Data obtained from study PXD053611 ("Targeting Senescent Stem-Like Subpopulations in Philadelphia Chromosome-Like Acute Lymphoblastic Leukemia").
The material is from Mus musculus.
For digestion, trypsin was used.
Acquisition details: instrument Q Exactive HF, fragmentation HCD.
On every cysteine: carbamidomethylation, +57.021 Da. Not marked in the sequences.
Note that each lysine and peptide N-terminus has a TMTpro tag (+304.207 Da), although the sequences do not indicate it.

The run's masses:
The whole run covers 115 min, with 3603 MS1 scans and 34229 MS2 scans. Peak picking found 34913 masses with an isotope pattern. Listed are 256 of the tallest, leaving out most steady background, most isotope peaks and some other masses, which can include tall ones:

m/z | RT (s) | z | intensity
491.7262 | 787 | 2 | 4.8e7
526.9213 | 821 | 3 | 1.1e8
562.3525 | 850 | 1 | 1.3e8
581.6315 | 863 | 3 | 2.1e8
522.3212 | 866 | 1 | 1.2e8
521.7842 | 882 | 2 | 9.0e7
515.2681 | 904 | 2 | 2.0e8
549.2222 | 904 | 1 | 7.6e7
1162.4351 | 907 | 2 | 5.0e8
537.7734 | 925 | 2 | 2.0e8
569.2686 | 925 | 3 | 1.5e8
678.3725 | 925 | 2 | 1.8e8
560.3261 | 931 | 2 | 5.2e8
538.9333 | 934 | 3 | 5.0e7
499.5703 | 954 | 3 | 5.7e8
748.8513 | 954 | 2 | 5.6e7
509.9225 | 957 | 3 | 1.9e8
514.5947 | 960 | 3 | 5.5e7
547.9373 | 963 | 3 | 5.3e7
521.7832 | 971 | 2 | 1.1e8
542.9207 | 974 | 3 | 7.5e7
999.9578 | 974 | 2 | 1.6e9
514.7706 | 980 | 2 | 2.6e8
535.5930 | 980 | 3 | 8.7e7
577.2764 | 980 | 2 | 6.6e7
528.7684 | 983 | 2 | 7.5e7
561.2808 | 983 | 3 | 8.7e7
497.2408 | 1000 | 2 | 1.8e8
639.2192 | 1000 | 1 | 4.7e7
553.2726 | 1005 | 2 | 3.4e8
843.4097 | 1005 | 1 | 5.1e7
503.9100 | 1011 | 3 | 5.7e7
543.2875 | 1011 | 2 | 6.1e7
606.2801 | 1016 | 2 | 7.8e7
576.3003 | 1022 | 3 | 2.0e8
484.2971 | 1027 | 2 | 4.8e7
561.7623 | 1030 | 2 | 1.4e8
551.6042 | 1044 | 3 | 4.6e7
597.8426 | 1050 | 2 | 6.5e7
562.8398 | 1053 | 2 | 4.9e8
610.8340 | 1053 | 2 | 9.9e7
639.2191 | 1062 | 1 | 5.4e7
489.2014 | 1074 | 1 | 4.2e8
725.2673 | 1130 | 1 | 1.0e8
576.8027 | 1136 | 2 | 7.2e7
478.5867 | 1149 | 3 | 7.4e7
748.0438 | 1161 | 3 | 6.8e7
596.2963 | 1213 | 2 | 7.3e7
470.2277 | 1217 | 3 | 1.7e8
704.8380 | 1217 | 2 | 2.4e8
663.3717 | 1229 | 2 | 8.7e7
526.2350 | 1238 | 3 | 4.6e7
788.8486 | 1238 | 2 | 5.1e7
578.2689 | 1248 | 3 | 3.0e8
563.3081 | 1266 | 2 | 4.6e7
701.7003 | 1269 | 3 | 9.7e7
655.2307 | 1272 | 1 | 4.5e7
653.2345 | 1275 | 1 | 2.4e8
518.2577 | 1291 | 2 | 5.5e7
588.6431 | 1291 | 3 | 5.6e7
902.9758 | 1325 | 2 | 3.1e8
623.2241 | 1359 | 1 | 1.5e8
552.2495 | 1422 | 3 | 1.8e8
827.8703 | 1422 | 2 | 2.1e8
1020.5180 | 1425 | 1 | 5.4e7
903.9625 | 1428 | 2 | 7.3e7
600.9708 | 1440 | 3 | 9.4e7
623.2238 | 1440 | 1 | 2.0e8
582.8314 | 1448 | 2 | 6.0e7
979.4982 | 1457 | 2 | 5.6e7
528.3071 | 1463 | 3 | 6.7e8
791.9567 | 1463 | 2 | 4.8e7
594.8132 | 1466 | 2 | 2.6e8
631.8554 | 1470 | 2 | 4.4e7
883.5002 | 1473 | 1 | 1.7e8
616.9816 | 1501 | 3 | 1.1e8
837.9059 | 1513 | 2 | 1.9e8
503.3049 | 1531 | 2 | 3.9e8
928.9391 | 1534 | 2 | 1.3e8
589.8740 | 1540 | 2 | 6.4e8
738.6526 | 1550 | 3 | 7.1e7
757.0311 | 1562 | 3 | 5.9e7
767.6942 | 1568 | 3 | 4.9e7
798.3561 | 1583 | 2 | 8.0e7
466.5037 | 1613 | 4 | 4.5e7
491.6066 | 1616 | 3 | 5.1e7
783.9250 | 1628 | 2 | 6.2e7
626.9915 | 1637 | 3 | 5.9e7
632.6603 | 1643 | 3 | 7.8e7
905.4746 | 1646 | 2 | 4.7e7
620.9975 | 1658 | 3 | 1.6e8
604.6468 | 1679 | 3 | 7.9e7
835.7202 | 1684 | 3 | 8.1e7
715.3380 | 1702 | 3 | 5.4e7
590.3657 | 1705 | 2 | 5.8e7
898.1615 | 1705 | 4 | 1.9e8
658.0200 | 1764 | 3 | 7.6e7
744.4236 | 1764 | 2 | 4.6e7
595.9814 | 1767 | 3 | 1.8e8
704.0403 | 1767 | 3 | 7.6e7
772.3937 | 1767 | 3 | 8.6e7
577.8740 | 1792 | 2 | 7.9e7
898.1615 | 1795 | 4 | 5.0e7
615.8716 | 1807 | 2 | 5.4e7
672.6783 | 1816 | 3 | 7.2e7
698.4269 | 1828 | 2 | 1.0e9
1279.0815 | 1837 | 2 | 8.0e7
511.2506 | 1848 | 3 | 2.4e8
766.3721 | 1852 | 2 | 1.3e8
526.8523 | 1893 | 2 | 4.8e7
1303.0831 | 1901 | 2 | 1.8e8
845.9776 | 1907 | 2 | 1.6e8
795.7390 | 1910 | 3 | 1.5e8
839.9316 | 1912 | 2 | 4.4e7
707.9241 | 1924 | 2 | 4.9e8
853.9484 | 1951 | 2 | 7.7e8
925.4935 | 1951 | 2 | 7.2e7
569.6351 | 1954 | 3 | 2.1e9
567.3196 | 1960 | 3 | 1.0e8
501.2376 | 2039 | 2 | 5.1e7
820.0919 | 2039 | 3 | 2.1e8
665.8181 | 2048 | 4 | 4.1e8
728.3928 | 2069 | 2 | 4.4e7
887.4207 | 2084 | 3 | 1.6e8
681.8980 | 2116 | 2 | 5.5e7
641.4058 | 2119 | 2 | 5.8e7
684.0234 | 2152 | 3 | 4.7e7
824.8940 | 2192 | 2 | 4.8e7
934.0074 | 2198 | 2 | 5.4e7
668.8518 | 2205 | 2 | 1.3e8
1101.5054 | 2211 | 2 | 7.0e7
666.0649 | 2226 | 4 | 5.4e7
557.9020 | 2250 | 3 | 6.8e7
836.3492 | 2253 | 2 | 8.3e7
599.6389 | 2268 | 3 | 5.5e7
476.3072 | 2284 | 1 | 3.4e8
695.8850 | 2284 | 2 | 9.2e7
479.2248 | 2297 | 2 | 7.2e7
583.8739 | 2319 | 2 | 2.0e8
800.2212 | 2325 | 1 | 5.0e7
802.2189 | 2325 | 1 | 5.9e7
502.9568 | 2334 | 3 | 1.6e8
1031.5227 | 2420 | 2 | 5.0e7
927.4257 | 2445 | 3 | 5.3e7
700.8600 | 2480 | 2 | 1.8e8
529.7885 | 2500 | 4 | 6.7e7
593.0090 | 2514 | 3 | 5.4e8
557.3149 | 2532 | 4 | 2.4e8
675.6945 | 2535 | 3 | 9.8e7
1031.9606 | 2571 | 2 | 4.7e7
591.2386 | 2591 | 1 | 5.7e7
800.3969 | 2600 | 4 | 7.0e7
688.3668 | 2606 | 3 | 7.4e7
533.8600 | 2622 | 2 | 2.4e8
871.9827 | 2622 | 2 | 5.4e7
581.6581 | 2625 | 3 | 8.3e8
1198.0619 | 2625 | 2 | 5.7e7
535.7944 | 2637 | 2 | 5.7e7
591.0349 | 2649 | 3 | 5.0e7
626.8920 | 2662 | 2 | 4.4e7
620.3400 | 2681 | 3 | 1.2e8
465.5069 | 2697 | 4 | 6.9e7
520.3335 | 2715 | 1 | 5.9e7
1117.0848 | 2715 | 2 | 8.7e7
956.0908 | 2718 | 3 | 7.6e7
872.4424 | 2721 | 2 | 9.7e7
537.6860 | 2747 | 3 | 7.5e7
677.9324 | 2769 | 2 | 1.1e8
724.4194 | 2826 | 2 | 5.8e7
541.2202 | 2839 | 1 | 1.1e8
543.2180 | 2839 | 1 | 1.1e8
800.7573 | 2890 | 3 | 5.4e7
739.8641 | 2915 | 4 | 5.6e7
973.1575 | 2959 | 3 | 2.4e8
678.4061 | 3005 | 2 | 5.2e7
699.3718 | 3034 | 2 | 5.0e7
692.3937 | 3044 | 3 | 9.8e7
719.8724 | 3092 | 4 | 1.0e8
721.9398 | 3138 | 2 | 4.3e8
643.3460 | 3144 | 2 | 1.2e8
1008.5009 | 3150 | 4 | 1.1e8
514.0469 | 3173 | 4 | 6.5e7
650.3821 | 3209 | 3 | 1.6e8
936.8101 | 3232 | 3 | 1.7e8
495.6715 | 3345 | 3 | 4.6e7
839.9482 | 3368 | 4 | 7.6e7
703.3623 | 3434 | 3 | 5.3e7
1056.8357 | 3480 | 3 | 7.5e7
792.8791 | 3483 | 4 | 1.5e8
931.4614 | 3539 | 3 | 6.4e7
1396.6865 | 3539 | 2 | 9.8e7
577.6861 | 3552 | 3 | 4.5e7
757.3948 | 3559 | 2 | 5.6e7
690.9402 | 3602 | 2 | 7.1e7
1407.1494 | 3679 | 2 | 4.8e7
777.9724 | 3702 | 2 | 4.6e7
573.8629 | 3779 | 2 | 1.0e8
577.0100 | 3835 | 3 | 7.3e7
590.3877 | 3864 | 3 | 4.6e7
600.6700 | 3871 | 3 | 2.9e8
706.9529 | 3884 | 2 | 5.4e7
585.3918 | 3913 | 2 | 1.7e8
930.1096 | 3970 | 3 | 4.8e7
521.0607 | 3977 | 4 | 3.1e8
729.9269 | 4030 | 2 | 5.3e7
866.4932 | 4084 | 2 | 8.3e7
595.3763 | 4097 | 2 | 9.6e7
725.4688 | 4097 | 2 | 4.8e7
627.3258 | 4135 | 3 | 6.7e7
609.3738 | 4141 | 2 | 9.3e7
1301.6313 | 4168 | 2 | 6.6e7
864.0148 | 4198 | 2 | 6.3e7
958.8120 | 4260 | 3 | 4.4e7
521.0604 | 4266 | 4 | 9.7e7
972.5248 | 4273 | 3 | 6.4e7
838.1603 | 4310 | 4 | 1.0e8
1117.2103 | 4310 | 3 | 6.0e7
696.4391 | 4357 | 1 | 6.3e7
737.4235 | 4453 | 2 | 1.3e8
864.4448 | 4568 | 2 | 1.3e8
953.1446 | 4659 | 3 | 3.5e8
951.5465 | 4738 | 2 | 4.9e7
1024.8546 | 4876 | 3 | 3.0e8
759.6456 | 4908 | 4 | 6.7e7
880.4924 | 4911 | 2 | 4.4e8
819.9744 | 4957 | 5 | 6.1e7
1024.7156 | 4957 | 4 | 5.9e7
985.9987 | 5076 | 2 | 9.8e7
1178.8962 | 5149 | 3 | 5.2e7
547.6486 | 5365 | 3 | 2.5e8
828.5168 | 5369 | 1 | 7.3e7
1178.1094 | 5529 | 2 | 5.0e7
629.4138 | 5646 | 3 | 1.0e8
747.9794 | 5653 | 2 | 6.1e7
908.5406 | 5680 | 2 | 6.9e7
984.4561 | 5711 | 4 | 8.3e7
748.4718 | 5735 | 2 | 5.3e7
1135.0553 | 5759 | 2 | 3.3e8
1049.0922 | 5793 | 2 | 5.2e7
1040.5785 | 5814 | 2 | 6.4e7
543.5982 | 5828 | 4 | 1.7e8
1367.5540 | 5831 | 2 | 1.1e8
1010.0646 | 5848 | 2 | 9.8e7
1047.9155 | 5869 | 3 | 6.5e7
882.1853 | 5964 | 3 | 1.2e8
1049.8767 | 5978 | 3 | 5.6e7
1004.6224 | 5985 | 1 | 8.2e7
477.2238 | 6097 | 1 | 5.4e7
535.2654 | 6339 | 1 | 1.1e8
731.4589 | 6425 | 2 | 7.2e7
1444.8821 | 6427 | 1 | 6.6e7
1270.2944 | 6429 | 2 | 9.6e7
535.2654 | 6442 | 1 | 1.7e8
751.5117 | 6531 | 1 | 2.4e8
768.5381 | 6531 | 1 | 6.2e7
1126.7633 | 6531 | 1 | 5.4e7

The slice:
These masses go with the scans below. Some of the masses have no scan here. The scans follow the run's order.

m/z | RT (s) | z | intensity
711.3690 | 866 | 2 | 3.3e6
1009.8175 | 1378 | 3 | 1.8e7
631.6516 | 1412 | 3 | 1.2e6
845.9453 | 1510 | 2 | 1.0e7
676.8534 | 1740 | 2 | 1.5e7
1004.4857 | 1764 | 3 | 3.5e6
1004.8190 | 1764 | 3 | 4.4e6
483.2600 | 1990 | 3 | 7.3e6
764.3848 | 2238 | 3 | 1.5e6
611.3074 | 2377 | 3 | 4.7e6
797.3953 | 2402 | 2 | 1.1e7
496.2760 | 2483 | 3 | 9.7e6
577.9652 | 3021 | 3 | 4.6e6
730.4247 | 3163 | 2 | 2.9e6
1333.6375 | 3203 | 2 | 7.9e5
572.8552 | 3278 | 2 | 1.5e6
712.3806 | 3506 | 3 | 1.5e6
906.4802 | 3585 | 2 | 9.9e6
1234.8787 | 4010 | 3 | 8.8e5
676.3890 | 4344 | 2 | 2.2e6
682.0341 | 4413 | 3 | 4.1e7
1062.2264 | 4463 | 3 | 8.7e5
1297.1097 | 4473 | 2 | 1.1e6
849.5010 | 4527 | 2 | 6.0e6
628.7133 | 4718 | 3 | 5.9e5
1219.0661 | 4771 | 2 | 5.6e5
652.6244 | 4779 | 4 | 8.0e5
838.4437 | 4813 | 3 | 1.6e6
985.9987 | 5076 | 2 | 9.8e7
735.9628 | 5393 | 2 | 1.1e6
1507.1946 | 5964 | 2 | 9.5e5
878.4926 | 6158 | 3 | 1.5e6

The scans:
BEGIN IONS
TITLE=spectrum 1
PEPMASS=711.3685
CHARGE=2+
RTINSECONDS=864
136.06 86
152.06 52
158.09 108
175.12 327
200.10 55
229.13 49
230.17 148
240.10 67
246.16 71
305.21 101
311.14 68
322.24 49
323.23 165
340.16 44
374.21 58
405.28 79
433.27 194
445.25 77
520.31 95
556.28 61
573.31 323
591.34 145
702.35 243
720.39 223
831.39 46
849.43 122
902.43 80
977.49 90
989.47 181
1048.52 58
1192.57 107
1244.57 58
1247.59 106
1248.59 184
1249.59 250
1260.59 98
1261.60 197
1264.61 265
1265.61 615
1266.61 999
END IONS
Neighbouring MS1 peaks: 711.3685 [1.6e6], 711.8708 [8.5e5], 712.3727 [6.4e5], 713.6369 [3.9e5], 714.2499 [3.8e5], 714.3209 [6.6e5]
Peak annotations: 158.09: y1-NH3 | 175.12: y1 | 229.13: y2-NH3 | 246.16: y2 | 305.21: cleaved tag | 445.25: y4 | 556.28: y5-NH3 | 573.31: y5 | 702.35: y6 | 720.39: b4 | 849.43: b5 | 977.49: b6
Sequences that fit: {"AEQSQ[+0.9840]QQAAR": 0.95}

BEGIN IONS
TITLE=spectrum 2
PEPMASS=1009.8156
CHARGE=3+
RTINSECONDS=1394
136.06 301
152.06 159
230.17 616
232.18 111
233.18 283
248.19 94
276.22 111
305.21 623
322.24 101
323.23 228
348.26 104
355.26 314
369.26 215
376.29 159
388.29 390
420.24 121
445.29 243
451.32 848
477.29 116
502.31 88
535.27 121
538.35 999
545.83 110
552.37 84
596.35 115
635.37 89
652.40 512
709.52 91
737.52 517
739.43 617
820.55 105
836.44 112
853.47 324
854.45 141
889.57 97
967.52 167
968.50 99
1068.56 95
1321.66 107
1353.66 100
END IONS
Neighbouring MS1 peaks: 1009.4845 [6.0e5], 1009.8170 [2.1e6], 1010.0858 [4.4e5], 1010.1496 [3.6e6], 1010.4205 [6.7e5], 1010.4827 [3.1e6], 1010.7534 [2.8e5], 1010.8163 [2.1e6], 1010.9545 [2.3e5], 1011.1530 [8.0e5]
Peak annotations: 305.21: cleaved tag | 369.26: b1++ | 451.32: y1 | 477.29: b3-H3PO4++ | 538.35: y2 | 635.37: y3-NH3 | 652.40: y3 | 709.52: a1 | 737.52: b1 | 739.43: y4 | 820.55: b2-CH4SO | 836.44: y5-NH3 | 853.47: y5 | 967.52: y6 | 1068.56: y7 | 1353.66: b7
Sequences that fit: {"KM[+15.9949]S[+79.9663]GGSTM[+15.9949]SSGGGNTNNSNSK": 0.60, "KM[+15.9949]SGGSTM[+15.9949]SS[+79.9663]GGGNTNNSNSK": 0.10, "KM[+15.9949]SGGS[+79.9663]TM[+15.9949]SSGGGNTNNSNSK": 0.10, "KM[+15.9949]SGGSTM[+15.9949]S[+79.9663]SGGGNTNNSNSK": 0.10}
These differ only in where the modification sits.

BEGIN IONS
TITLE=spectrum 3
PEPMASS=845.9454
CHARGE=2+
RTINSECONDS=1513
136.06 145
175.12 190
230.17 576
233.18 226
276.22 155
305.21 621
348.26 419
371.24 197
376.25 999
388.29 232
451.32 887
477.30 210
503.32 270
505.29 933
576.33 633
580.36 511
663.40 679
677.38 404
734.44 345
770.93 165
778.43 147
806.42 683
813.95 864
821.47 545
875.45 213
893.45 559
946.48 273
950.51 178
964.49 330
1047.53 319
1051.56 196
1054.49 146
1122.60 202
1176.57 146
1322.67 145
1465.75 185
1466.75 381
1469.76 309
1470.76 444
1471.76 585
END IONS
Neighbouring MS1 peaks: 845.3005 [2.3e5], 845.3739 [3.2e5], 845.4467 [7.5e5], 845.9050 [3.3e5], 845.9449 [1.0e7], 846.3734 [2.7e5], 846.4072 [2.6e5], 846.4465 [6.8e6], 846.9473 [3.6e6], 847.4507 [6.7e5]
Peak annotations: 305.21: cleaved tag | 348.26: a1 | 376.25: b1 | 451.32: y1 | 477.30: a2 | 505.29: b2 | 576.33: b3 | 580.36: y2 | 663.40: y3-CH4SO | 677.38: b4 | 734.44: y4-CH4SO | 778.43: a5 | 806.42: b5 | 813.95: p-CH4SO++ | 821.47: y5-CH4SO | 875.45: b6-H2O | 893.45: b6 | 946.48: b7-H2O | 950.51: y6-CH4SO | 964.49: b7 | 1047.53: b8-CH4SO | 1051.56: y7-CH4SO | 1122.60: y8-CH4SO | 1176.57: b9-CH4SO
Sequences that fit: {"AEATESAM[+15.9949]EK": 0.99}

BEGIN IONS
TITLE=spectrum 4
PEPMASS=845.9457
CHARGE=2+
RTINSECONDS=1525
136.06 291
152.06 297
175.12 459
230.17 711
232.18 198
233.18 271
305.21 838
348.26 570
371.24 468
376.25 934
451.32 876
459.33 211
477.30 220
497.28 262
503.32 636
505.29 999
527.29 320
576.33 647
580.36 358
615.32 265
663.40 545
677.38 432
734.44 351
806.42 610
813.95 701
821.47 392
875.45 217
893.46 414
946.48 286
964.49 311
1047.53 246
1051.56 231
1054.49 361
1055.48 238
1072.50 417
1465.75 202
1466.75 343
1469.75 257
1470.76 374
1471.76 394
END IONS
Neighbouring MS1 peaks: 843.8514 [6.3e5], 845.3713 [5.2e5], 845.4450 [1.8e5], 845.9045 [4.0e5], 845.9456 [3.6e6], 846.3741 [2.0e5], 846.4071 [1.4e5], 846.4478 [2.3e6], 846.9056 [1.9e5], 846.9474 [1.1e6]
Same precursor as scan 3 and at about the same time. Recurring here: that scan's b2, b3, b4, b5, b6, b7, y1 and y2.
Peak annotations: 305.21: cleaved tag | 348.26: a1 | 376.25: b1 | 451.32: y1 | 477.30: a2 | 505.29: b2 | 576.33: b3 | 580.36: y2 | 663.40: y3-CH4SO | 677.38: b4 | 734.44: y4-CH4SO | 806.42: b5 | 813.95: p-CH4SO++ | 821.47: y5-CH4SO | 875.45: b6-H2O | 893.46: b6 | 946.48: b7-H2O | 964.49: b7 | 1047.53: b8-CH4SO | 1051.56: y7-CH4SO
Sequences that fit: {"AEATESAM[+15.9949]EK": 0.99}

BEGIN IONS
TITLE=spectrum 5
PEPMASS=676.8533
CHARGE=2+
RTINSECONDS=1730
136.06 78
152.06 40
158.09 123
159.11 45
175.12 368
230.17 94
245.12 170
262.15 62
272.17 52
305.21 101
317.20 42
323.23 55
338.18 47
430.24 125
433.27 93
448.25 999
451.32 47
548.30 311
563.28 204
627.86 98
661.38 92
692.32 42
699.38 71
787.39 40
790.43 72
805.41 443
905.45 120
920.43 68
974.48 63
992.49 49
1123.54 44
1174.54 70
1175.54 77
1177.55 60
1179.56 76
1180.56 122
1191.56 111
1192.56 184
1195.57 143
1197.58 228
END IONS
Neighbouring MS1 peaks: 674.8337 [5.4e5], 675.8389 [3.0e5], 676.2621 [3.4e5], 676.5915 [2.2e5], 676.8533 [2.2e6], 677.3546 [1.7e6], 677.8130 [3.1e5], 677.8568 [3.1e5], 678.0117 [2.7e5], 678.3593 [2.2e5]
Peak annotations: 158.09: y1-NH3 | 175.12: y1 | 245.12: y2-NH3 | 262.15: y2 | 305.21: cleaved tag | 430.24: y4-H2O | 433.27: b1 | 448.25: y4 | 548.30: b2 | 563.28: y5 | 661.38: b3 | 692.32: y6 | 787.39: y7-H2O | 790.43: b4 | 805.41: y7 | 905.45: b5 | 920.43: y8 | 974.48: b6-H2O | 992.49: b6
Sequences that fit: {"QDIEDSVSR": 0.99}

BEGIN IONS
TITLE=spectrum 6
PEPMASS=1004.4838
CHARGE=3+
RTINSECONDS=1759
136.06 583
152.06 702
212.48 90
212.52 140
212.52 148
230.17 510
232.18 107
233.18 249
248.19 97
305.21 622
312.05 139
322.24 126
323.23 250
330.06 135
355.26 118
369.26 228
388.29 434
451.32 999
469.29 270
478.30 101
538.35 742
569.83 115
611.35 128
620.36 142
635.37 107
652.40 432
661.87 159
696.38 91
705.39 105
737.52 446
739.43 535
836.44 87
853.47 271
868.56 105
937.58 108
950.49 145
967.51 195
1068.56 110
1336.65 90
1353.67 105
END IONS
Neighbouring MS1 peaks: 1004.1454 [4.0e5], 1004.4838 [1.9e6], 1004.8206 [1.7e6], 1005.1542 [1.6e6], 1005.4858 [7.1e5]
Peak annotations: 305.21: cleaved tag | 369.26: b1++ | 451.32: y1 | 469.29: b3-H3PO4++ | 538.35: y2 | 569.83: b6-H3PO4++ | 620.36: b7-H3PO4++ | 635.37: y3-NH3 | 652.40: y3 | 737.52: b1 | 739.43: y4 | 836.44: y5-NH3 | 853.47: y5 | 868.56: b2 | 937.58: b3-H3PO4 | 950.49: y6-NH3 | 967.51: y6 | 1068.56: y7 | 1336.65: y11-NH3 | 1353.67: y11
Sequences that fit: {"KMS[+79.9663]GGSTM[+15.9949]SSGGGNTNNSNSK": 0.70, "KMSGGS[+79.9663]TM[+15.9949]SSGGGNTNNSNSK": 0.25}
These differ only in where the modification sits.

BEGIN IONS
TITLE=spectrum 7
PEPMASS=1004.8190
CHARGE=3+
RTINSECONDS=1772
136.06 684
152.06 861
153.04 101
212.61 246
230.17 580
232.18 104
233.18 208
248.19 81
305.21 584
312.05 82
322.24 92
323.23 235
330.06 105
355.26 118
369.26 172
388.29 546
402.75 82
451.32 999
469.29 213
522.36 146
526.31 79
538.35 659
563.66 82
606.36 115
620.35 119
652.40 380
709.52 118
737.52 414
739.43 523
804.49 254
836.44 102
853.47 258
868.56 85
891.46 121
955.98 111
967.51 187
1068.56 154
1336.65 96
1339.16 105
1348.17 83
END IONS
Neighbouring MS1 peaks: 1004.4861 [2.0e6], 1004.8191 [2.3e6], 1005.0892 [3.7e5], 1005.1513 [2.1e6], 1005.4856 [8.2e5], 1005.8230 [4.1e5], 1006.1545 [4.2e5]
Peak annotations: 305.21: cleaved tag | 369.26: b1++ | 451.32: y1 | 469.29: b3-H3PO4++ | 526.31: b5-H3PO4++ | 538.35: y2 | 620.35: b7-H3PO4++ | 652.40: y3 | 709.52: a1 | 737.52: b1 | 739.43: y4 | 836.44: y5-NH3 | 853.47: y5 | 868.56: b2 | 967.51: y6 | 1068.56: y7 | 1336.65: y11-NH3
Sequences that fit: {"KMS[+79.9663]GGSTM[+15.9949]SSGGGNTNNSNSK selected as M+1": 0.98}

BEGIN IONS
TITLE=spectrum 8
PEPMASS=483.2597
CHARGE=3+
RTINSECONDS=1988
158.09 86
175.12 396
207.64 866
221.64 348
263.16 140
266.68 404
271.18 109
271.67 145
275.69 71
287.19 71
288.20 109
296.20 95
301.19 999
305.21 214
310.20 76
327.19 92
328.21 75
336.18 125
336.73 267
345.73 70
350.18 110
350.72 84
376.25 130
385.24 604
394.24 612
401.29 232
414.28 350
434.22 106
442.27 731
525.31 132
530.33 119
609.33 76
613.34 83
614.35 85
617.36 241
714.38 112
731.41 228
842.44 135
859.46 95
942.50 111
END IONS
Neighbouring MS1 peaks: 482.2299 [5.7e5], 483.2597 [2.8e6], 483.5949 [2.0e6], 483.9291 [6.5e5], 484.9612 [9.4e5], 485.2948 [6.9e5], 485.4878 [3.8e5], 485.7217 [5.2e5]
Peak annotations: 158.09: y1-NH3 | 175.12: y1 | 221.64: b1++ | 271.18: y2-NH3 | 288.20: y2 | 305.21: cleaved tag | 350.18: b3-H2O++ | 401.29: y3 | 414.28: a1 | 442.27: b1 | 525.31: b2-CH4SO | 530.33: y4 | 617.36: y5 | 714.38: y6-NH3 | 731.41: y6 | 842.44: y7-NH3 | 859.46: y7 | 942.50: y8-CH4SO
Sequences that fit: {"HM[+15.9949]QNSEIIR": 0.99}

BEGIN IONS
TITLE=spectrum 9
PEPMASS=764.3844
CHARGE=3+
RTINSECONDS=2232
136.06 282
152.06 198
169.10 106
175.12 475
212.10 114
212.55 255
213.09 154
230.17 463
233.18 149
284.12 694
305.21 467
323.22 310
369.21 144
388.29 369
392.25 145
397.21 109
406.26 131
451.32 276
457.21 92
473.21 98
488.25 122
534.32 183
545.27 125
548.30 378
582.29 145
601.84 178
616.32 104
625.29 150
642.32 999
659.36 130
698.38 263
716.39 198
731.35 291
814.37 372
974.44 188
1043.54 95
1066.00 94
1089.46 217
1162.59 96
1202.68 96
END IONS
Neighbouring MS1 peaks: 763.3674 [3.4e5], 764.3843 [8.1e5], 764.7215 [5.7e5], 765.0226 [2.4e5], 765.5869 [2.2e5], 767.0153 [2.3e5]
Peak annotations: none
Sequences that fit: unknown

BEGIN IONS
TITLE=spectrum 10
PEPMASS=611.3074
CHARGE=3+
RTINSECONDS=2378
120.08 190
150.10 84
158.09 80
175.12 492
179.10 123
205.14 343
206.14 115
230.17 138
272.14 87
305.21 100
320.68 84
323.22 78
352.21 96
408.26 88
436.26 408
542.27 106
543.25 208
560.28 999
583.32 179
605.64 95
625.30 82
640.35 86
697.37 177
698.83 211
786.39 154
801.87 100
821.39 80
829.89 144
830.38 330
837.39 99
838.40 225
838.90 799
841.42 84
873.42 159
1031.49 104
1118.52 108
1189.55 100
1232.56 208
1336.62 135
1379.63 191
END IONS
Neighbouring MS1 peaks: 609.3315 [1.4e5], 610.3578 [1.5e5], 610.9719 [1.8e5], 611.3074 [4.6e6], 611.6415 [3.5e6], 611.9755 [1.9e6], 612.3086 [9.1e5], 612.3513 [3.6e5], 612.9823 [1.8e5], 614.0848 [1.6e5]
Peak annotations: 120.08: imm(F) | 158.09: y1-NH3 | 175.12: y1 | 272.14: y2-NH3 | 305.21: cleaved tag | 408.26: a1 | 436.26: b1 | 542.27: y5-H2O | 543.25: y5-NH3 | 560.28: y5 | 583.32: b2 | 605.64: p-NH3+++ | 625.30: y13++ | 640.35: b3 | 697.37: b4 | 698.83: y14++ | 786.39: y7-NH3 | 841.42: b6 | 873.42: y8-NH3 | 1031.49: y10-NH3 | 1118.52: y11-NH3 | 1232.56: y13-NH3 | 1379.63: y14-NH3
Sequences that fit: {"MFGGSGTSSRPSSNR": 0.99}

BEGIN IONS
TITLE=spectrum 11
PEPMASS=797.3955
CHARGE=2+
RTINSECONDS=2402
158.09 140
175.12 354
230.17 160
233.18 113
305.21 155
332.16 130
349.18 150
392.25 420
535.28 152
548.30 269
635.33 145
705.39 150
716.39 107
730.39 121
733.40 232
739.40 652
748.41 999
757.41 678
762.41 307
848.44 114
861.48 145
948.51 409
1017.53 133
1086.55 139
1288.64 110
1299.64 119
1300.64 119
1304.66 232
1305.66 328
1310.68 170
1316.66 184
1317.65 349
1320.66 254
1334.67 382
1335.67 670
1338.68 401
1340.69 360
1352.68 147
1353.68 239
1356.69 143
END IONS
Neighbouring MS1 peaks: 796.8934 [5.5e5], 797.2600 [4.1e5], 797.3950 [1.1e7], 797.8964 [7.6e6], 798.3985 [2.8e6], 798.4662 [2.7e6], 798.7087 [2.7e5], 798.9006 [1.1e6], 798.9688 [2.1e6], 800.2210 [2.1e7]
Peak annotations: 158.09: y1-NH3 | 175.12: y1 | 305.21: cleaved tag | 332.16: y3-NH3 | 349.18: y3 | 392.25: b1 | 535.28: y5 | 548.30: b3-H3PO4 | 635.33: b4-H3PO4 | 705.39: y7 | 748.41: p-H3PO4++ | 762.41: y8 | 848.44: b7-H3PO4 | 861.48: y9 | 948.51: y10 | 1017.53: y11-H3PO4
Sequences that fit: {"SSS[+79.9663]SVGGLSVSSR": 0.90}

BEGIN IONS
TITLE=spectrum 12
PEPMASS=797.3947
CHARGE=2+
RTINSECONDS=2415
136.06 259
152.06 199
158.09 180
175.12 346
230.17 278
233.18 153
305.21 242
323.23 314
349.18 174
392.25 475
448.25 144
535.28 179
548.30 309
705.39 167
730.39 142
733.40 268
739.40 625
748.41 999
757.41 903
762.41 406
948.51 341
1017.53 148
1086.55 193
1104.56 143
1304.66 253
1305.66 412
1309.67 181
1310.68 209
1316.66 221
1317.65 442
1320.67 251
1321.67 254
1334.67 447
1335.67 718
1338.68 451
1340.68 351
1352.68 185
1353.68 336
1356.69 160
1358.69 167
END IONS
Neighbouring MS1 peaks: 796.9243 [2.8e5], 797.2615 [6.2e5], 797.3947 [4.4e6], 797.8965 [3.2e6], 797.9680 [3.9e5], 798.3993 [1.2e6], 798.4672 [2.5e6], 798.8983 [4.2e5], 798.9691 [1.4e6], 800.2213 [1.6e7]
The same precursor as scan 11 and at about the same time. The peaks in common include that scan's b1, y1, y3, y5, y7, y8 and y10.
Peak annotations: 158.09: y1-NH3 | 175.12: y1 | 305.21: cleaved tag | 349.18: y3 | 392.25: b1 | 448.25: y4 | 535.28: y5 | 548.30: b3-H3PO4 | 705.39: y7 | 748.41: p-H3PO4++ | 762.41: y8 | 948.51: y10 | 1017.53: y11-H3PO4 | 1104.56: y12-H3PO4
Sequences that fit: {"SSS[+79.9663]SVGGLSVSSR": 0.90, "SS[+79.9663]SSVGGLSVSSR": 0.05}
These differ only in where the modification sits.

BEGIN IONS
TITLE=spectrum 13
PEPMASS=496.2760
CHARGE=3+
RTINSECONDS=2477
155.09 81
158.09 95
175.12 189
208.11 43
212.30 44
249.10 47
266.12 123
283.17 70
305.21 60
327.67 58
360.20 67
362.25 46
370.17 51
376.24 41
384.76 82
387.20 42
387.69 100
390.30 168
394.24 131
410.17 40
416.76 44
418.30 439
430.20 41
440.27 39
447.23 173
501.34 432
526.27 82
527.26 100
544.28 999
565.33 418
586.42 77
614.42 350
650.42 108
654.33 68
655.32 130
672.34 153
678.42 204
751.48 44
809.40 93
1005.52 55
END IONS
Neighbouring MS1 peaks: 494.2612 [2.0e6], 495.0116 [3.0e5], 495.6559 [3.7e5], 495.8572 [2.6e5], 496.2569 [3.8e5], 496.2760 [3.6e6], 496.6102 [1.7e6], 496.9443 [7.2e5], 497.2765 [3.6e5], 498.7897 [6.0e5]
Peak annotations: 158.09: y1-NH3 | 175.12: y1 | 266.12: int HQ | 305.21: cleaved tag | 327.67: y7-H2O++ | 360.20: y4 | 370.17: int QPSG | 390.30: a1 | 418.30: b1 | 430.20: y5-NH3 | 447.23: y5 | 501.34: b2-CH4SO | 526.27: y6-H2O | 527.26: y6-NH3 | 544.28: y6 | 565.33: b2 | 614.42: b3-CH4SO | 650.42: a3 | 654.33: y7-H2O | 655.32: y7-NH3 | 672.34: y7 | 678.42: b3 | 751.48: b4-CH4SO | 809.40: y8 | 1005.52: y10-CH4SO
Sequences that fit: {"IM[+15.9949]IHQPSGGAR": 0.99}

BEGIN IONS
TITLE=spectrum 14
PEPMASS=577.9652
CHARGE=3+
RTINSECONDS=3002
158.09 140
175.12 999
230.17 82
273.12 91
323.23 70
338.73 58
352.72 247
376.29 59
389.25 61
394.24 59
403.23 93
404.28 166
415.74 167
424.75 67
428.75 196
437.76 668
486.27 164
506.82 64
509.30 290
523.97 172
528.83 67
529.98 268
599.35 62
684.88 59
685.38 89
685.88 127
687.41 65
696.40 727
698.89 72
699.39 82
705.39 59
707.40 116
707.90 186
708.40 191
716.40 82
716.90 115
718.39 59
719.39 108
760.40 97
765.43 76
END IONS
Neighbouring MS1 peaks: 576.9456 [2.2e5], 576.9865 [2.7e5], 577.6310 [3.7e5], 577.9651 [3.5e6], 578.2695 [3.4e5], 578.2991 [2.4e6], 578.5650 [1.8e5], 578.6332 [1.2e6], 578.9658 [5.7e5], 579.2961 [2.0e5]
Peak annotations: 158.09: y1-NH3 | 175.12: y1 | 273.12: y2-NH3 | 352.72: b4++ | 376.29: a1 | 394.24: b5-H2O++ | 403.23: y3 | 404.28: b1 | 437.76: b6-H3PO4++ | 486.27: y4-CH4SO | 599.35: y5-CH4SO | 687.41: b4-NH3 | 696.40: y6-CH4SO | 760.40: y6
Sequences that fit: {"VSGRTS[+79.9663]PLM[+15.9949]LDR": 0.55, "VSGRT[+79.9663]SPLM[+15.9949]LDR": 0.35}
These differ only in where the modification sits.

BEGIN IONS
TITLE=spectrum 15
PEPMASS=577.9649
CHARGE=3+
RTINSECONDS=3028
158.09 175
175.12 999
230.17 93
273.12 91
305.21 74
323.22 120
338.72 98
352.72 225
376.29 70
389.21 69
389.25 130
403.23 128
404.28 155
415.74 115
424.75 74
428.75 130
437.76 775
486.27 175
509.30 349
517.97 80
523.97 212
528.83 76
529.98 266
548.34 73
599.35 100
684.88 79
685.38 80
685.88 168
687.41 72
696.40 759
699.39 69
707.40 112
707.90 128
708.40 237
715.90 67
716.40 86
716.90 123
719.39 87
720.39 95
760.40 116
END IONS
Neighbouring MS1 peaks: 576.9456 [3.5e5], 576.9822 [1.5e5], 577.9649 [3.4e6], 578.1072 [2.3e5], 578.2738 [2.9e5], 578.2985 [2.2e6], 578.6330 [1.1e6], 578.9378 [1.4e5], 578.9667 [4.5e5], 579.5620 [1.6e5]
Peak annotations: 158.09: y1-NH3 | 175.12: y1 | 273.12: y2-NH3 | 305.21: cleaved tag | 352.72: b4++ | 376.29: a1 | 403.23: y3 | 404.28: b1 | 437.76: b6-H3PO4++ | 486.27: y4-CH4SO | 548.34: b3 | 599.35: y5-CH4SO | 687.41: b4-NH3 | 696.40: y6-CH4SO | 760.40: y6
Sequences that fit: {"VSGRTS[+79.9663]PLM[+15.9949]LDR": 0.90, "VSGRT[+79.9663]SPLM[+15.9949]LDR": 0.10}
These differ only in where the modification sits.

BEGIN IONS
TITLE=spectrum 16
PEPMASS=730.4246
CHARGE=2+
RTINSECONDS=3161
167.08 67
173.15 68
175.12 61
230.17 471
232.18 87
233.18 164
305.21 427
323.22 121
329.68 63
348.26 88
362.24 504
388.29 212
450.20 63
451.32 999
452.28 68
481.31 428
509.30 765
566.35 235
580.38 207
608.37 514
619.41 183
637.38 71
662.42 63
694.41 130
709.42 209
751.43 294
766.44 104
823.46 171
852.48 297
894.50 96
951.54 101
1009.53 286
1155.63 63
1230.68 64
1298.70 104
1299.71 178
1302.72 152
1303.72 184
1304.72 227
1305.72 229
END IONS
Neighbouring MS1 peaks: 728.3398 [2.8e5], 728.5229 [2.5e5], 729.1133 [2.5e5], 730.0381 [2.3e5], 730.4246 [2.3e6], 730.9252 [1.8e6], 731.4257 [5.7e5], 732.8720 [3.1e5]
Peak annotations: 305.21: cleaved tag | 362.24: b1 | 451.32: y1 | 481.31: a2 | 509.30: b2 | 566.35: y2 | 580.38: a3 | 608.37: b3 | 637.38: y3 | 694.41: y4 | 709.42: b4 | 751.43: y5 | 766.44: b5 | 823.46: b6 | 852.48: y6 | 894.50: b7 | 951.54: y7 | 1009.53: b8
Sequences that fit: {"GFVTGGADK": 0.99}

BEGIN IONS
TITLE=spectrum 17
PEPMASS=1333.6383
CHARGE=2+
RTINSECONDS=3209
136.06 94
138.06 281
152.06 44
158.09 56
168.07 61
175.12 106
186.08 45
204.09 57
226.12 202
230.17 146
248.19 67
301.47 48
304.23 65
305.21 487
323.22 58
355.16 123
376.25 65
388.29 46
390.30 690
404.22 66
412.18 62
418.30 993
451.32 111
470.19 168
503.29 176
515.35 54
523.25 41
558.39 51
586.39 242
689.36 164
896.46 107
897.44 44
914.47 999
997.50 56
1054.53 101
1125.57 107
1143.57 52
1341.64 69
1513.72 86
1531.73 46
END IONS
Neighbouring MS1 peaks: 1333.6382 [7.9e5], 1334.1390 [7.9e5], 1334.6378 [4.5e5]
Peak annotations: 158.09: y1-NH3 | 175.12: y1 | 226.12: int PQ | 305.21: cleaved tag | 355.16: int PQE | 390.30: a1 | 404.22: y3 | 412.18: int PQGE | 418.30: b1 | 470.19: int PQED | 503.29: y4 | 515.35: b2 | 523.25: int PAPQE | 558.39: a3 | 586.39: b3 | 689.36: y6 | 896.46: y8-H2O | 897.44: y8-NH3 | 914.47: y8 | 997.50: y9-H3PO4 | 1054.53: y10-H3PO4 | 1125.57: y11-H3PO4 | 1341.64: y13-H3PO4 | 1513.72: y15-H3PO4
Sequences that fit: {"LPAPQEDTASEAGT[+79.9663]PQGEVQTR": 0.98}

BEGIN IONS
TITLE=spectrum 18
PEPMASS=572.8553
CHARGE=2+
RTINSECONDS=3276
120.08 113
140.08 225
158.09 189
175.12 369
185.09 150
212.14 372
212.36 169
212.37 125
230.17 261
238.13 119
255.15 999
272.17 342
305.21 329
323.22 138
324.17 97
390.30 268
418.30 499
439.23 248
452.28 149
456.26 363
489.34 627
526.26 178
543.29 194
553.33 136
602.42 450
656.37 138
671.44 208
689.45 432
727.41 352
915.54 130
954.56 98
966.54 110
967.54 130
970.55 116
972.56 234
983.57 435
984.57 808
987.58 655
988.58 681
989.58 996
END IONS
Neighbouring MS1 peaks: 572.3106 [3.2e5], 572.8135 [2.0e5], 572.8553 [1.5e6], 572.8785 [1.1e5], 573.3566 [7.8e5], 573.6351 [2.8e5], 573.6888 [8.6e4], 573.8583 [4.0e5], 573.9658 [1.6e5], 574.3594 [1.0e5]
Peak annotations: 158.09: y1-NH3 | 175.12: y1 | 185.09: int SP | 255.15: y2-NH3 | 272.17: y2 | 305.21: cleaved tag | 390.30: a1 | 418.30: b1 | 439.23: y4-NH3 | 456.26: y4 | 489.34: b2 | 526.26: y5-NH3 | 543.29: y5 | 602.42: b3 | 656.37: y6 | 671.44: b4-H2O | 689.45: b4 | 727.41: y7
Sequences that fit: {"LALSPSPR": 0.99}

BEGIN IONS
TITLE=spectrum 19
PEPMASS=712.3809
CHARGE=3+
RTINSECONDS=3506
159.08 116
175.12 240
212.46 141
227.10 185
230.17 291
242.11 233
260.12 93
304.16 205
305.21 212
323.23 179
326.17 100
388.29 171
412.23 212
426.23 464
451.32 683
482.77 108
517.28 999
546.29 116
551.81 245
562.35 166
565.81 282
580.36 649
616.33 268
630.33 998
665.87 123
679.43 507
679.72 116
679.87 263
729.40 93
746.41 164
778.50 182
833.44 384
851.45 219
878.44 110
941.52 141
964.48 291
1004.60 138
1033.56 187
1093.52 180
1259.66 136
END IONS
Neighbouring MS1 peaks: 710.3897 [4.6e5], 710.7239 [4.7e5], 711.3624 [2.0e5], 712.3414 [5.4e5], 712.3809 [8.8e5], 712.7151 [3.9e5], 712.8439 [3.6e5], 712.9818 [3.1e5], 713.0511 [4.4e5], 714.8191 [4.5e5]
Peak annotations: 227.10: int PE | 305.21: cleaved tag | 326.17: int PEV | 426.23: b5++ | 451.32: y1 | 482.77: b6++ | 517.28: b7-H3PO4++ | 562.35: y2-H2O | 565.81: b8-H3PO4++ | 580.36: y2 | 630.33: b9-H3PO4++ | 679.43: y3 | 679.72: p-H3PO4+++ | 679.87: b10-H3PO4++ | 729.40: b11-H3PO4++ | 778.50: y4 | 833.44: b5-H2O | 851.45: b5 | 1004.60: y6 | 1033.56: b7-H3PO4 | 1259.66: b9-H3PO4
Sequences that fit: {"RSSSELS[+79.9663]PEVVEK": 0.99}

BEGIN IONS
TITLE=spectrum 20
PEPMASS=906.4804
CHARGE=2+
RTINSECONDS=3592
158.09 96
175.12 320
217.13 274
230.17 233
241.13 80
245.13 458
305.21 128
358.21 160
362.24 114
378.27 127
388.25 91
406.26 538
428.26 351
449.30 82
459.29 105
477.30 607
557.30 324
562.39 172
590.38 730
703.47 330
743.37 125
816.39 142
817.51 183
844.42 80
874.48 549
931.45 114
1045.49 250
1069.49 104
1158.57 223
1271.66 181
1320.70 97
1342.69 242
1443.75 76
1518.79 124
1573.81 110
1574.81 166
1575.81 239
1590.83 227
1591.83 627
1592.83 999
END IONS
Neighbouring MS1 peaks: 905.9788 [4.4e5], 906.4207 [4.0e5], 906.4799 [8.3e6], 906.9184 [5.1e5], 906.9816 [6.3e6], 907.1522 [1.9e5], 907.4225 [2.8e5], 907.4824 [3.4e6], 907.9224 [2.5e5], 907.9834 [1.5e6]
Peak annotations: 158.09: y1-NH3 | 175.12: y1 | 305.21: cleaved tag | 378.27: a1 | 406.26: b1 | 428.26: y4-CH4SO | 449.30: a2 | 459.29: b2-H2O | 477.30: b2 | 557.30: y5-CH4SO | 562.39: a3 | 590.38: b3 | 703.47: b4 | 743.37: y7-CH4SO | 817.51: b5 | 844.42: y8-CH4SO | 874.48: p-CH4SO++ | 931.45: y9-CH4SO | 1045.49: y10-CH4SO | 1158.57: y11-CH4SO | 1271.66: y12-CH4SO | 1320.70: b10 | 1342.69: y13-CH4SO
Sequences that fit: {"TALINSTGEEVAM[+15.9949]R": 0.99}

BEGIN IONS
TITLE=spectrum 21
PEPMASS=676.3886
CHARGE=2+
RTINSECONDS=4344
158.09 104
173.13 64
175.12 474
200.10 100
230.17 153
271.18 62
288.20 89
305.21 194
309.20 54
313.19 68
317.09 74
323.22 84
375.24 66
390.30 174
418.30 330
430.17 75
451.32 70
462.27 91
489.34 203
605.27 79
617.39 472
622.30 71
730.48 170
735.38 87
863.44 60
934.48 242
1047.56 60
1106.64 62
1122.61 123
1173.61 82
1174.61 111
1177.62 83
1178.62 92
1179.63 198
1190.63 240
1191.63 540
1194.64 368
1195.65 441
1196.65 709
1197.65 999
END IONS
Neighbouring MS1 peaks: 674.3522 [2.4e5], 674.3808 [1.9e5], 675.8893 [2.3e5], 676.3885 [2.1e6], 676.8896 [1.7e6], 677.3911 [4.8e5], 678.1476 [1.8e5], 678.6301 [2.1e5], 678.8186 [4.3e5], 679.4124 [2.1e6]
Peak annotations: 158.09: y1-NH3 | 175.12: y1 | 271.18: y2-NH3 | 288.20: y2 | 305.21: cleaved tag | 313.19: int AQI | 375.24: y3 | 390.30: a1 | 418.30: b1 | 462.27: y4 | 489.34: b2 | 605.27: y5-NH3 | 617.39: b3 | 622.30: y5 | 730.48: b4 | 735.38: y6 | 863.44: y7 | 934.48: y8
Sequences that fit: {"LAQICSSIR": 0.99}

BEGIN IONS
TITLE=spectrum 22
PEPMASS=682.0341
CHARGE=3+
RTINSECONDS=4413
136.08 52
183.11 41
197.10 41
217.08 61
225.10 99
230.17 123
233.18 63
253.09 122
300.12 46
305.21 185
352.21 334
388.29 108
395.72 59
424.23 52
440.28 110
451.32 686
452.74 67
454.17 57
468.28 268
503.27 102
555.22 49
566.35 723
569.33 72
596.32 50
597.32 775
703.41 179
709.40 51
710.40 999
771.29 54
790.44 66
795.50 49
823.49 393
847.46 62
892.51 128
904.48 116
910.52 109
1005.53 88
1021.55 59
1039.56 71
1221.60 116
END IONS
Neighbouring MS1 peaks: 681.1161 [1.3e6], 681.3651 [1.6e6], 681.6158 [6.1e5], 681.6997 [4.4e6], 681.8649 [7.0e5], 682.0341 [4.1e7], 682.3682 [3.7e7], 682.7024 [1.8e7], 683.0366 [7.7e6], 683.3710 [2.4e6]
Peak annotations: 136.08: imm(Y) | 197.10: int SH-CO | 217.08: int SE | 225.10: int SH | 253.09: int HD | 305.21: cleaved tag | 352.21: y3++ | 395.72: y4++ | 424.23: y5++ | 440.28: a1 | 451.32: y1 | 452.74: y6++ | 468.28: b1 | 503.27: y7++ | 566.35: y2 | 569.33: a2 | 597.32: b2 | 703.41: y3 | 710.40: b3 | 790.44: y4 | 795.50: a4 | 823.49: b4 | 847.46: y5 | 892.51: b5-H2O | 904.48: y6 | 910.52: b5 | 1005.53: y7 | 1021.55: b6-H2O | 1039.56: b6 | 1221.60: y9
Sequences that fit: {"YELISETGGSHDK": 0.99}

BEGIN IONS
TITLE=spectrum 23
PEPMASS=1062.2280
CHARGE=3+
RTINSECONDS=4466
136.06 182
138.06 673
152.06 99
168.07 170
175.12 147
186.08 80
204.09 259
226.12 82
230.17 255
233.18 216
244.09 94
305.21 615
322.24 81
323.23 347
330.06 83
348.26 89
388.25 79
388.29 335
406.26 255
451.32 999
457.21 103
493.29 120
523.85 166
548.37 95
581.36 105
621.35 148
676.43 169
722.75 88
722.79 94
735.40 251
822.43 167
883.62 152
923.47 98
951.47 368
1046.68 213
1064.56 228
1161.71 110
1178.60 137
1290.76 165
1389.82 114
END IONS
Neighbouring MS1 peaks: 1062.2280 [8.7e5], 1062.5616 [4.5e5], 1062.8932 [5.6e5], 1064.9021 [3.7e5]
Peak annotations: 244.09: int QD | 305.21: cleaved tag | 406.26: b1 | 451.32: y1 | 493.29: b2 | 523.85: y3++ | 581.36: y4++ | 621.35: b3 | 735.40: b4 | 822.43: b5 | 883.62: y2 | 923.47: a6 | 951.47: b6 | 1046.68: y3 | 1064.56: b7 | 1161.71: y4 | 1178.60: b8 | 1290.76: y5 | 1389.82: y6
Sequences that fit: {"TSQNSELNNM[+15.9949]QDLVEDYKK": 0.99}

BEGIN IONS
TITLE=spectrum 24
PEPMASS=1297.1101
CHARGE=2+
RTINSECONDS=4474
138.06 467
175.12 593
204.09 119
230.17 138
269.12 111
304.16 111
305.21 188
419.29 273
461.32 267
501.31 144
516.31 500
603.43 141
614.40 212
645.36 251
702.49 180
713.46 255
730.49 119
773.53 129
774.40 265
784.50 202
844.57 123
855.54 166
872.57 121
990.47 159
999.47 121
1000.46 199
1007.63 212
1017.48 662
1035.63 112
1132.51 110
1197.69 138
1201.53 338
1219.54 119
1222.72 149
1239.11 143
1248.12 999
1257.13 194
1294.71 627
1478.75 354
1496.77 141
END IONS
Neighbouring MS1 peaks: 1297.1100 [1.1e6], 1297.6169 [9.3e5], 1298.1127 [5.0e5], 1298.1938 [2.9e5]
Peak annotations: 175.12: y1 | 304.16: y2 | 305.21: cleaved tag | 461.32: b1 | 501.31: b2-NH3 | 516.31: y4 | 603.43: a3 | 614.40: b3-NH3 | 645.36: y5 | 702.49: a4 | 713.46: b4-NH3 | 730.49: b4 | 774.40: y6 | 784.50: b5-NH3 | 844.57: a6 | 855.54: b6-NH3 | 872.57: b6 | 990.47: b16-H3PO4++ | 999.47: y8-H2O | 1000.46: y8-NH3 | 1007.63: a7 | 1017.48: y8 | 1035.63: b7 | 1132.51: y9 | 1201.53: y10-H3PO4 | 1248.12: p-H3PO4++ | 1294.71: b10 | 1478.75: b12-H3PO4
Sequences that fit: {"RGLVAAYSGDS[+79.9663]DNEEELVER": 0.95}

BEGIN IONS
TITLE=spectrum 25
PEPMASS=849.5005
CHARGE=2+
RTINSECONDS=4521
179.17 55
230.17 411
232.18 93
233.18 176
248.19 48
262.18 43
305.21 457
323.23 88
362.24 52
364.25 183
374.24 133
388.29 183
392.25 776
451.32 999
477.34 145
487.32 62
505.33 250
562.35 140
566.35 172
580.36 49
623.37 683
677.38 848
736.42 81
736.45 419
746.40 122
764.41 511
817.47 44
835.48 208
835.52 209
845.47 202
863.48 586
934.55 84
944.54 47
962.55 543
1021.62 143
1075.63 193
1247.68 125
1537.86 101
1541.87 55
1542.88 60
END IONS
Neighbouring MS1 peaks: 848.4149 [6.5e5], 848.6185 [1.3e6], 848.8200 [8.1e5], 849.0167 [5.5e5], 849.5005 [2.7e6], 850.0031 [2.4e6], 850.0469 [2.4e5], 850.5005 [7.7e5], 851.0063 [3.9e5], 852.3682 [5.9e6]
Peak annotations: 305.21: cleaved tag | 364.25: a1 | 392.25: b1 | 451.32: y1 | 477.34: a2 | 487.32: b2-H2O | 505.33: b2 | 562.35: b3 | 566.35: y2 | 623.37: y3 | 677.38: b4 | 736.42: a5 | 736.45: y4 | 746.40: b5-H2O | 764.41: b5 | 835.48: a6 | 835.52: y5 | 845.47: b6-H2O | 863.48: b6 | 934.55: a7 | 944.54: b7-H2O | 962.55: b7 | 1021.62: y7 | 1075.63: b8 | 1247.68: b10
Sequences that fit: {"SIGDSVVIGDK": 0.99}

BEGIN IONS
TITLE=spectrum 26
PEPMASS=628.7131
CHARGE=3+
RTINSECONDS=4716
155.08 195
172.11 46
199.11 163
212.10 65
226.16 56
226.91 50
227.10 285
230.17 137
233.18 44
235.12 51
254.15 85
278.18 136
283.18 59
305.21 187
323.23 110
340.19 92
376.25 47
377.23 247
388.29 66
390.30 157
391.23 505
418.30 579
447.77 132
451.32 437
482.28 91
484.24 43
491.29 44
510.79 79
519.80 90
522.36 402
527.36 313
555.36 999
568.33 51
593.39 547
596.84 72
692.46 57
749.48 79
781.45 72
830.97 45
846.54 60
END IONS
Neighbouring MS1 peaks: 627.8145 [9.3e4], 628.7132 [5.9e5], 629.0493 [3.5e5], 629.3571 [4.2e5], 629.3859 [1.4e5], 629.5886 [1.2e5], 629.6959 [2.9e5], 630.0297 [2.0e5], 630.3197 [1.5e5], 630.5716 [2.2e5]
Peak annotations: 155.08: int GP | 199.11: int PE-CO | 212.10: int GPG | 227.10: int PE | 235.12: int HP | 254.15: int PGV | 278.18: b2++ | 305.21: cleaved tag | 340.19: int PEL | 390.30: a1 | 391.23: b4++ | 418.30: b1 | 447.77: b5++ | 451.32: y1 | 482.28: b6-H2O++ | 484.24: int PELSG | 491.29: b6++ | 510.79: b7-H2O++ | 519.80: b7++ | 522.36: y2 | 527.36: a2 | 555.36: b2 | 568.33: b8++ | 593.39: y3 | 596.84: b9++ | 692.46: y4 | 749.48: y5 | 781.45: b4 | 846.54: y6
Sequences that fit: {"LHPELSGPGVAAK": 0.99}

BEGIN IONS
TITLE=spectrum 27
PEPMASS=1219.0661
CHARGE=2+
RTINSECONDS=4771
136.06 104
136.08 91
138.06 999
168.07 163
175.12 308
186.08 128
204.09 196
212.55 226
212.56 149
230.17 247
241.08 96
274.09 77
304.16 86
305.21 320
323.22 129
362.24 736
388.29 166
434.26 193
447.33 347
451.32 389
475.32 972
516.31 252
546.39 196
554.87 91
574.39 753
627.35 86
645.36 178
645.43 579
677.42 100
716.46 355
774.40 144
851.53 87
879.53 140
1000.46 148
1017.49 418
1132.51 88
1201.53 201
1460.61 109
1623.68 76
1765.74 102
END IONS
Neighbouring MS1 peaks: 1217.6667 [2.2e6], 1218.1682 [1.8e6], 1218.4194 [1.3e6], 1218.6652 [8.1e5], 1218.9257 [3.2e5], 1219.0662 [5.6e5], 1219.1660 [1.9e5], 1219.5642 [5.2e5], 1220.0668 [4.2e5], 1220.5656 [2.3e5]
Relative to scan 24, the neutral mass is about 156.09 Da lighter. Shared peaks include scan 24's y1, y2, y4, y5, y6, y8 and y9. Moved by the same mass: that scan's b6 to 716.46 (b5 here), b7 to 879.53 (b6 here).
Peak annotations: 136.08: imm(Y) | 175.12: y1 | 304.16: y2 | 305.21: cleaved tag | 362.24: b1 | 447.33: a2 | 475.32: b2 | 516.31: y4 | 546.39: a3 | 574.39: b3 | 627.35: y5-H2O | 645.36: y5 | 645.43: b4 | 716.46: b5 | 774.40: y6 | 851.53: a6 | 879.53: b6 | 1000.46: y8-NH3 | 1017.49: y8 | 1132.51: y9 | 1201.53: y10-H3PO4 | 1460.61: y13-H3PO4 | 1623.68: y14-H3PO4 | 1765.74: y16-H3PO4
Sequences that fit: {"GLVAAYSGDS[+79.9663]DNEEELVER": 0.95, "GLVAAYS[+79.9663]GDSDNEEELVER": 0.05}
These differ only in where the modification sits.

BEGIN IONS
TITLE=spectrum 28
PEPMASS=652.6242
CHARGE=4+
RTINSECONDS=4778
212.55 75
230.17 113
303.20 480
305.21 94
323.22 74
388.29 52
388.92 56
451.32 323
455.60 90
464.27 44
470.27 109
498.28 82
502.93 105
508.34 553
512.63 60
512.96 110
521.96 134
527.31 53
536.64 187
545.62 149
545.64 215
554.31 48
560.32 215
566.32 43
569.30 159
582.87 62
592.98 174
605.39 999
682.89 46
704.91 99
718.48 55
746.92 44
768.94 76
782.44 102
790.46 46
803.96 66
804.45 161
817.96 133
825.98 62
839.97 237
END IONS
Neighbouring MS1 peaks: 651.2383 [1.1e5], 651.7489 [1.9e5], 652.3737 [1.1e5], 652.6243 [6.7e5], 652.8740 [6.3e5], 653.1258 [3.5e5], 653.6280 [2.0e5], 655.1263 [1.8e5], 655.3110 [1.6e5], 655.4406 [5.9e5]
Peak annotations: 303.20: y3++ | 305.21: cleaved tag | 451.32: y1 | 502.93: b7+++ | 508.34: y2 | 545.62: b8+++ | 569.30: b9+++ | 582.87: b5-H3PO4++ | 592.98: b10+++ | 605.39: y3 | 704.91: b7-H3PO4++ | 718.48: y4 | 768.94: b8-H3PO4++ | 804.45: b9-H3PO4++ | 839.97: b10-H3PO4++
Sequences that fit: {"TRKTS[+79.9663]EDQAAILPGK": 0.55, "T[+79.9663]RKTSEDQAAILPGK": 0.20, "TRKT[+79.9663]SEDQAAILPGK": 0.20}
These differ only in where the modification sits.

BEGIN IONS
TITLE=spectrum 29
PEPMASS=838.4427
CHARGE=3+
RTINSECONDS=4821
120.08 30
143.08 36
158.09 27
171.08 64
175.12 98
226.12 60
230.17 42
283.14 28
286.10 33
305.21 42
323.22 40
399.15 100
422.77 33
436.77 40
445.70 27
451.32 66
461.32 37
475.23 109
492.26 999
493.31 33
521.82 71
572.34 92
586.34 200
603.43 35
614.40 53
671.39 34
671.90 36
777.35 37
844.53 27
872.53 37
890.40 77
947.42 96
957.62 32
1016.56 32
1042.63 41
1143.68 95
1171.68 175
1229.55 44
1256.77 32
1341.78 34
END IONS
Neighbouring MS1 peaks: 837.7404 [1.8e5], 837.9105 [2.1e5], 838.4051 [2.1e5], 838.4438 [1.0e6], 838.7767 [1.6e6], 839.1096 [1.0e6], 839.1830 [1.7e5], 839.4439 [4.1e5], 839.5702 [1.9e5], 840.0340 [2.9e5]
Peak annotations: 120.08: imm(F) | 143.08: int P[+15.9949]G-CO | 158.09: y1-NH3 | 171.08: int P[+15.9949]G | 175.12: y1 | 226.12: int PQ | 283.14: int GPQ | 286.10: int P[+15.9949]GD | 305.21: cleaved tag | 399.15: int P[+15.9949]P[+15.9949]GD | 436.77: b6++ | 445.70: y8++ | 461.32: b1 | 475.23: y4-NH3 | 492.26: y4 | 493.31: b7++ | 521.82: b8++ | 586.34: b9++ | 603.43: a3 | 614.40: b3-NH3 | 671.39: b11++ | 671.90: b11++ 13C | 777.35: y7 | 844.53: a6 | 872.53: b6 | 890.40: y8 | 947.42: y9 | 1042.63: b8 | 1143.68: a9 | 1171.68: b9 | 1229.55: y12 | 1341.78: b11
Sequences that fit: {"RGLP[+15.9949]GALGEIGPQGP[+15.9949]P[+15.9949]GDP[+15.9949]GFR": 0.70}

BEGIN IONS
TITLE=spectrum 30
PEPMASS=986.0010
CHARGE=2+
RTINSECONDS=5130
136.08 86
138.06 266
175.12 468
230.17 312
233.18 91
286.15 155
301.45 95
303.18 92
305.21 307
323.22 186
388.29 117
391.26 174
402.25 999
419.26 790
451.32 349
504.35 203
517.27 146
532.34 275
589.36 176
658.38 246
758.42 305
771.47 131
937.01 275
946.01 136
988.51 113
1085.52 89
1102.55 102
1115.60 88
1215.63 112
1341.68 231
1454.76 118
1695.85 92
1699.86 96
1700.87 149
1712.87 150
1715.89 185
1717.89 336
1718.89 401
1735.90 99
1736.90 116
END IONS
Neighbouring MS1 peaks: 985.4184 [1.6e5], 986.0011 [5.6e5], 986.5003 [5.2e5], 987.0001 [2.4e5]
Peak annotations: 175.12: y1 | 286.15: y2-NH3 | 303.18: y2 | 305.21: cleaved tag | 391.26: a1 | 402.25: y3 | 419.26: b1 | 504.35: a2 | 517.27: y4 | 532.34: b2 | 589.36: b3 | 658.38: b4-H3PO4 | 758.42: y6 | 771.47: b5-H3PO4 | 937.01: p-H3PO4++ | 988.51: y8 | 1085.52: y9-NH3 | 1102.55: y9 | 1115.60: b8-H3PO4 | 1215.63: y10 | 1341.68: y12-H3PO4 | 1454.76: y13-H3PO4
Sequences that fit: {"NLGS[+79.9663]INTELQDVQR": 0.99}

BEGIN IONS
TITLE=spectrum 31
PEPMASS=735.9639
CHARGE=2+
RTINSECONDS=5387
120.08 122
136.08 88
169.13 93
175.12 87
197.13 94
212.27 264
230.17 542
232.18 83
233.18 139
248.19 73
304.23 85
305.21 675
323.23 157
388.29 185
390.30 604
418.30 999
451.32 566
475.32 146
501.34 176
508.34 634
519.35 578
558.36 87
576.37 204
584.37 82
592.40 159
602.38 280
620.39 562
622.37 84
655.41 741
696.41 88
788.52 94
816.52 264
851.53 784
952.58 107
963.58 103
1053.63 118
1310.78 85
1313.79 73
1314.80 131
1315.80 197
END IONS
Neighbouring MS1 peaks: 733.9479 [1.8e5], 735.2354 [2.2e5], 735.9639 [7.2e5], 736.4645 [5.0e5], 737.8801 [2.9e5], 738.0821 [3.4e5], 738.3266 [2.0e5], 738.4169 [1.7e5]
Peak annotations: 120.08: imm(F) | 169.13: int PV-CO | 197.13: int PV | 305.21: cleaved tag | 390.30: a1 | 418.30: b1 | 451.32: y1 | 501.34: b2-H2O | 508.34: y2 | 519.35: b2 | 592.40: a3 | 602.38: b3-H2O | 620.39: b3 | 655.41: y3 | 788.52: a5 | 816.52: b5 | 851.53: y5 | 952.58: y6 | 963.58: b6 | 1053.63: y7
Sequences that fit: {"LTTPVFGK": 0.99}

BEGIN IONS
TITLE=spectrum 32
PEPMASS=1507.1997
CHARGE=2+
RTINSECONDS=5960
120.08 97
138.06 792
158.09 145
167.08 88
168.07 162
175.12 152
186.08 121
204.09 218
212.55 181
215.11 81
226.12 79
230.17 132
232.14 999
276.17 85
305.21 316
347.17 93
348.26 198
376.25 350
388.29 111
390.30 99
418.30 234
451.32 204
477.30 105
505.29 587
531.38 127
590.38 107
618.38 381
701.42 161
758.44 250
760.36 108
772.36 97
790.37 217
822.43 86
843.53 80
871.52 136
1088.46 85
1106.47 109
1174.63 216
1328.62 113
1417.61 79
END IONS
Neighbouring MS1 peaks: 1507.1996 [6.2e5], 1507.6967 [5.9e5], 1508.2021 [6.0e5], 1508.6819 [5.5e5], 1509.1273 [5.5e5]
Peak annotations: 120.08: imm(F) | 158.09: y1-NH3 | 175.12: y1 | 215.11: y2-NH3 | 232.14: y2 | 305.21: cleaved tag | 347.17: y3 | 348.26: a1 | 376.25: b1 | 477.30: a2 | 505.29: b2 | 590.38: a3 | 618.38: b3 | 701.42: b4-CH4SO | 758.44: b5-CH4SO | 790.37: y8-H3PO4 | 822.43: b5 | 871.52: b6-CH4SO | 1106.47: y11-H3PO4 | 1174.63: b9-CH4SO | 1417.61: y14-H3PO4
Sequences that fit: {"AELM[+15.9949]GISTDIFPVDNSDTSS[+79.9663]SVDGR": 0.25, "AELM[+15.9949]GISTDIFPVDNSDTS[+79.9663]SSVDGR": 0.25, "AELM[+15.9949]GISTDIFPVDNSDTSSS[+79.9663]VDGR": 0.25, "AELM[+15.9949]GISTDIFPVDNSDT[+79.9663]SSSVDGR": 0.15}
These differ only in where the modification sits.

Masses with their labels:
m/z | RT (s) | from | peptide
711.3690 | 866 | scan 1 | AEQSQ[+0.9840]QQAAR
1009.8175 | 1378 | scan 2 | KM[+15.9949]S[+79.9663]GGSTM[+15.9949]SSGGGNTNNSNSK (site uncertain)
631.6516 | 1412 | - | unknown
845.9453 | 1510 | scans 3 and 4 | AEATESAM[+15.9949]EK
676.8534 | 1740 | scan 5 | QDIEDSVSR
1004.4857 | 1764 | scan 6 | KMS[+79.9663]GGSTM[+15.9949]SSGGGNTNNSNSK (site uncertain)
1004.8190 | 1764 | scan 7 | KMS[+79.9663]GGSTM[+15.9949]SSGGGNTNNSNSK selected as M+1
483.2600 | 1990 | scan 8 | HM[+15.9949]QNSEIIR
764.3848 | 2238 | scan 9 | unknown
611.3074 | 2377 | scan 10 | MFGGSGTSSRPSSNR
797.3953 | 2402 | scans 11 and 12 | SSS[+79.9663]SVGGLSVSSR (site uncertain)
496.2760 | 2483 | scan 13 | IM[+15.9949]IHQPSGGAR
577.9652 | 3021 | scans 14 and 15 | VSGRTS[+79.9663]PLM[+15.9949]LDR (site uncertain)
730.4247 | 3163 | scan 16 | GFVTGGADK
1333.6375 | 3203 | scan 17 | LPAPQEDTASEAGT[+79.9663]PQGEVQTR
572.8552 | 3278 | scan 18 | LALSPSPR
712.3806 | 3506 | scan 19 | RSSSELS[+79.9663]PEVVEK
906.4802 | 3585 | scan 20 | TALINSTGEEVAM[+15.9949]R
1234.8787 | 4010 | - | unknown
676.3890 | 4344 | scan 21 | LAQICSSIR
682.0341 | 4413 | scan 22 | YELISETGGSHDK
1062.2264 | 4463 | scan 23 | TSQNSELNNM[+15.9949]QDLVEDYKK
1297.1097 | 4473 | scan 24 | RGLVAAYSGDS[+79.9663]DNEEELVER
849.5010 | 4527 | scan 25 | SIGDSVVIGDK
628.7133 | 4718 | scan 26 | LHPELSGPGVAAK
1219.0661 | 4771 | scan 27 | GLVAAYSGDS[+79.9663]DNEEELVER (site uncertain)
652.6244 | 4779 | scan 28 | TRKTS[+79.9663]EDQAAILPGK (site uncertain)
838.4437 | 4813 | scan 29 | RGLP[+15.9949]GALGEIGPQGP[+15.9949]P[+15.9949]GDP[+15.9949]GFR (uncertain)
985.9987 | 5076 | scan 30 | NLGS[+79.9663]INTELQDVQR
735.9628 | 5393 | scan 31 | LTTPVFGK
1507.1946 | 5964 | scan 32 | AELM[+15.9949]GISTDIFPVDNSDTSS[+79.9663]SVDGR (site uncertain)
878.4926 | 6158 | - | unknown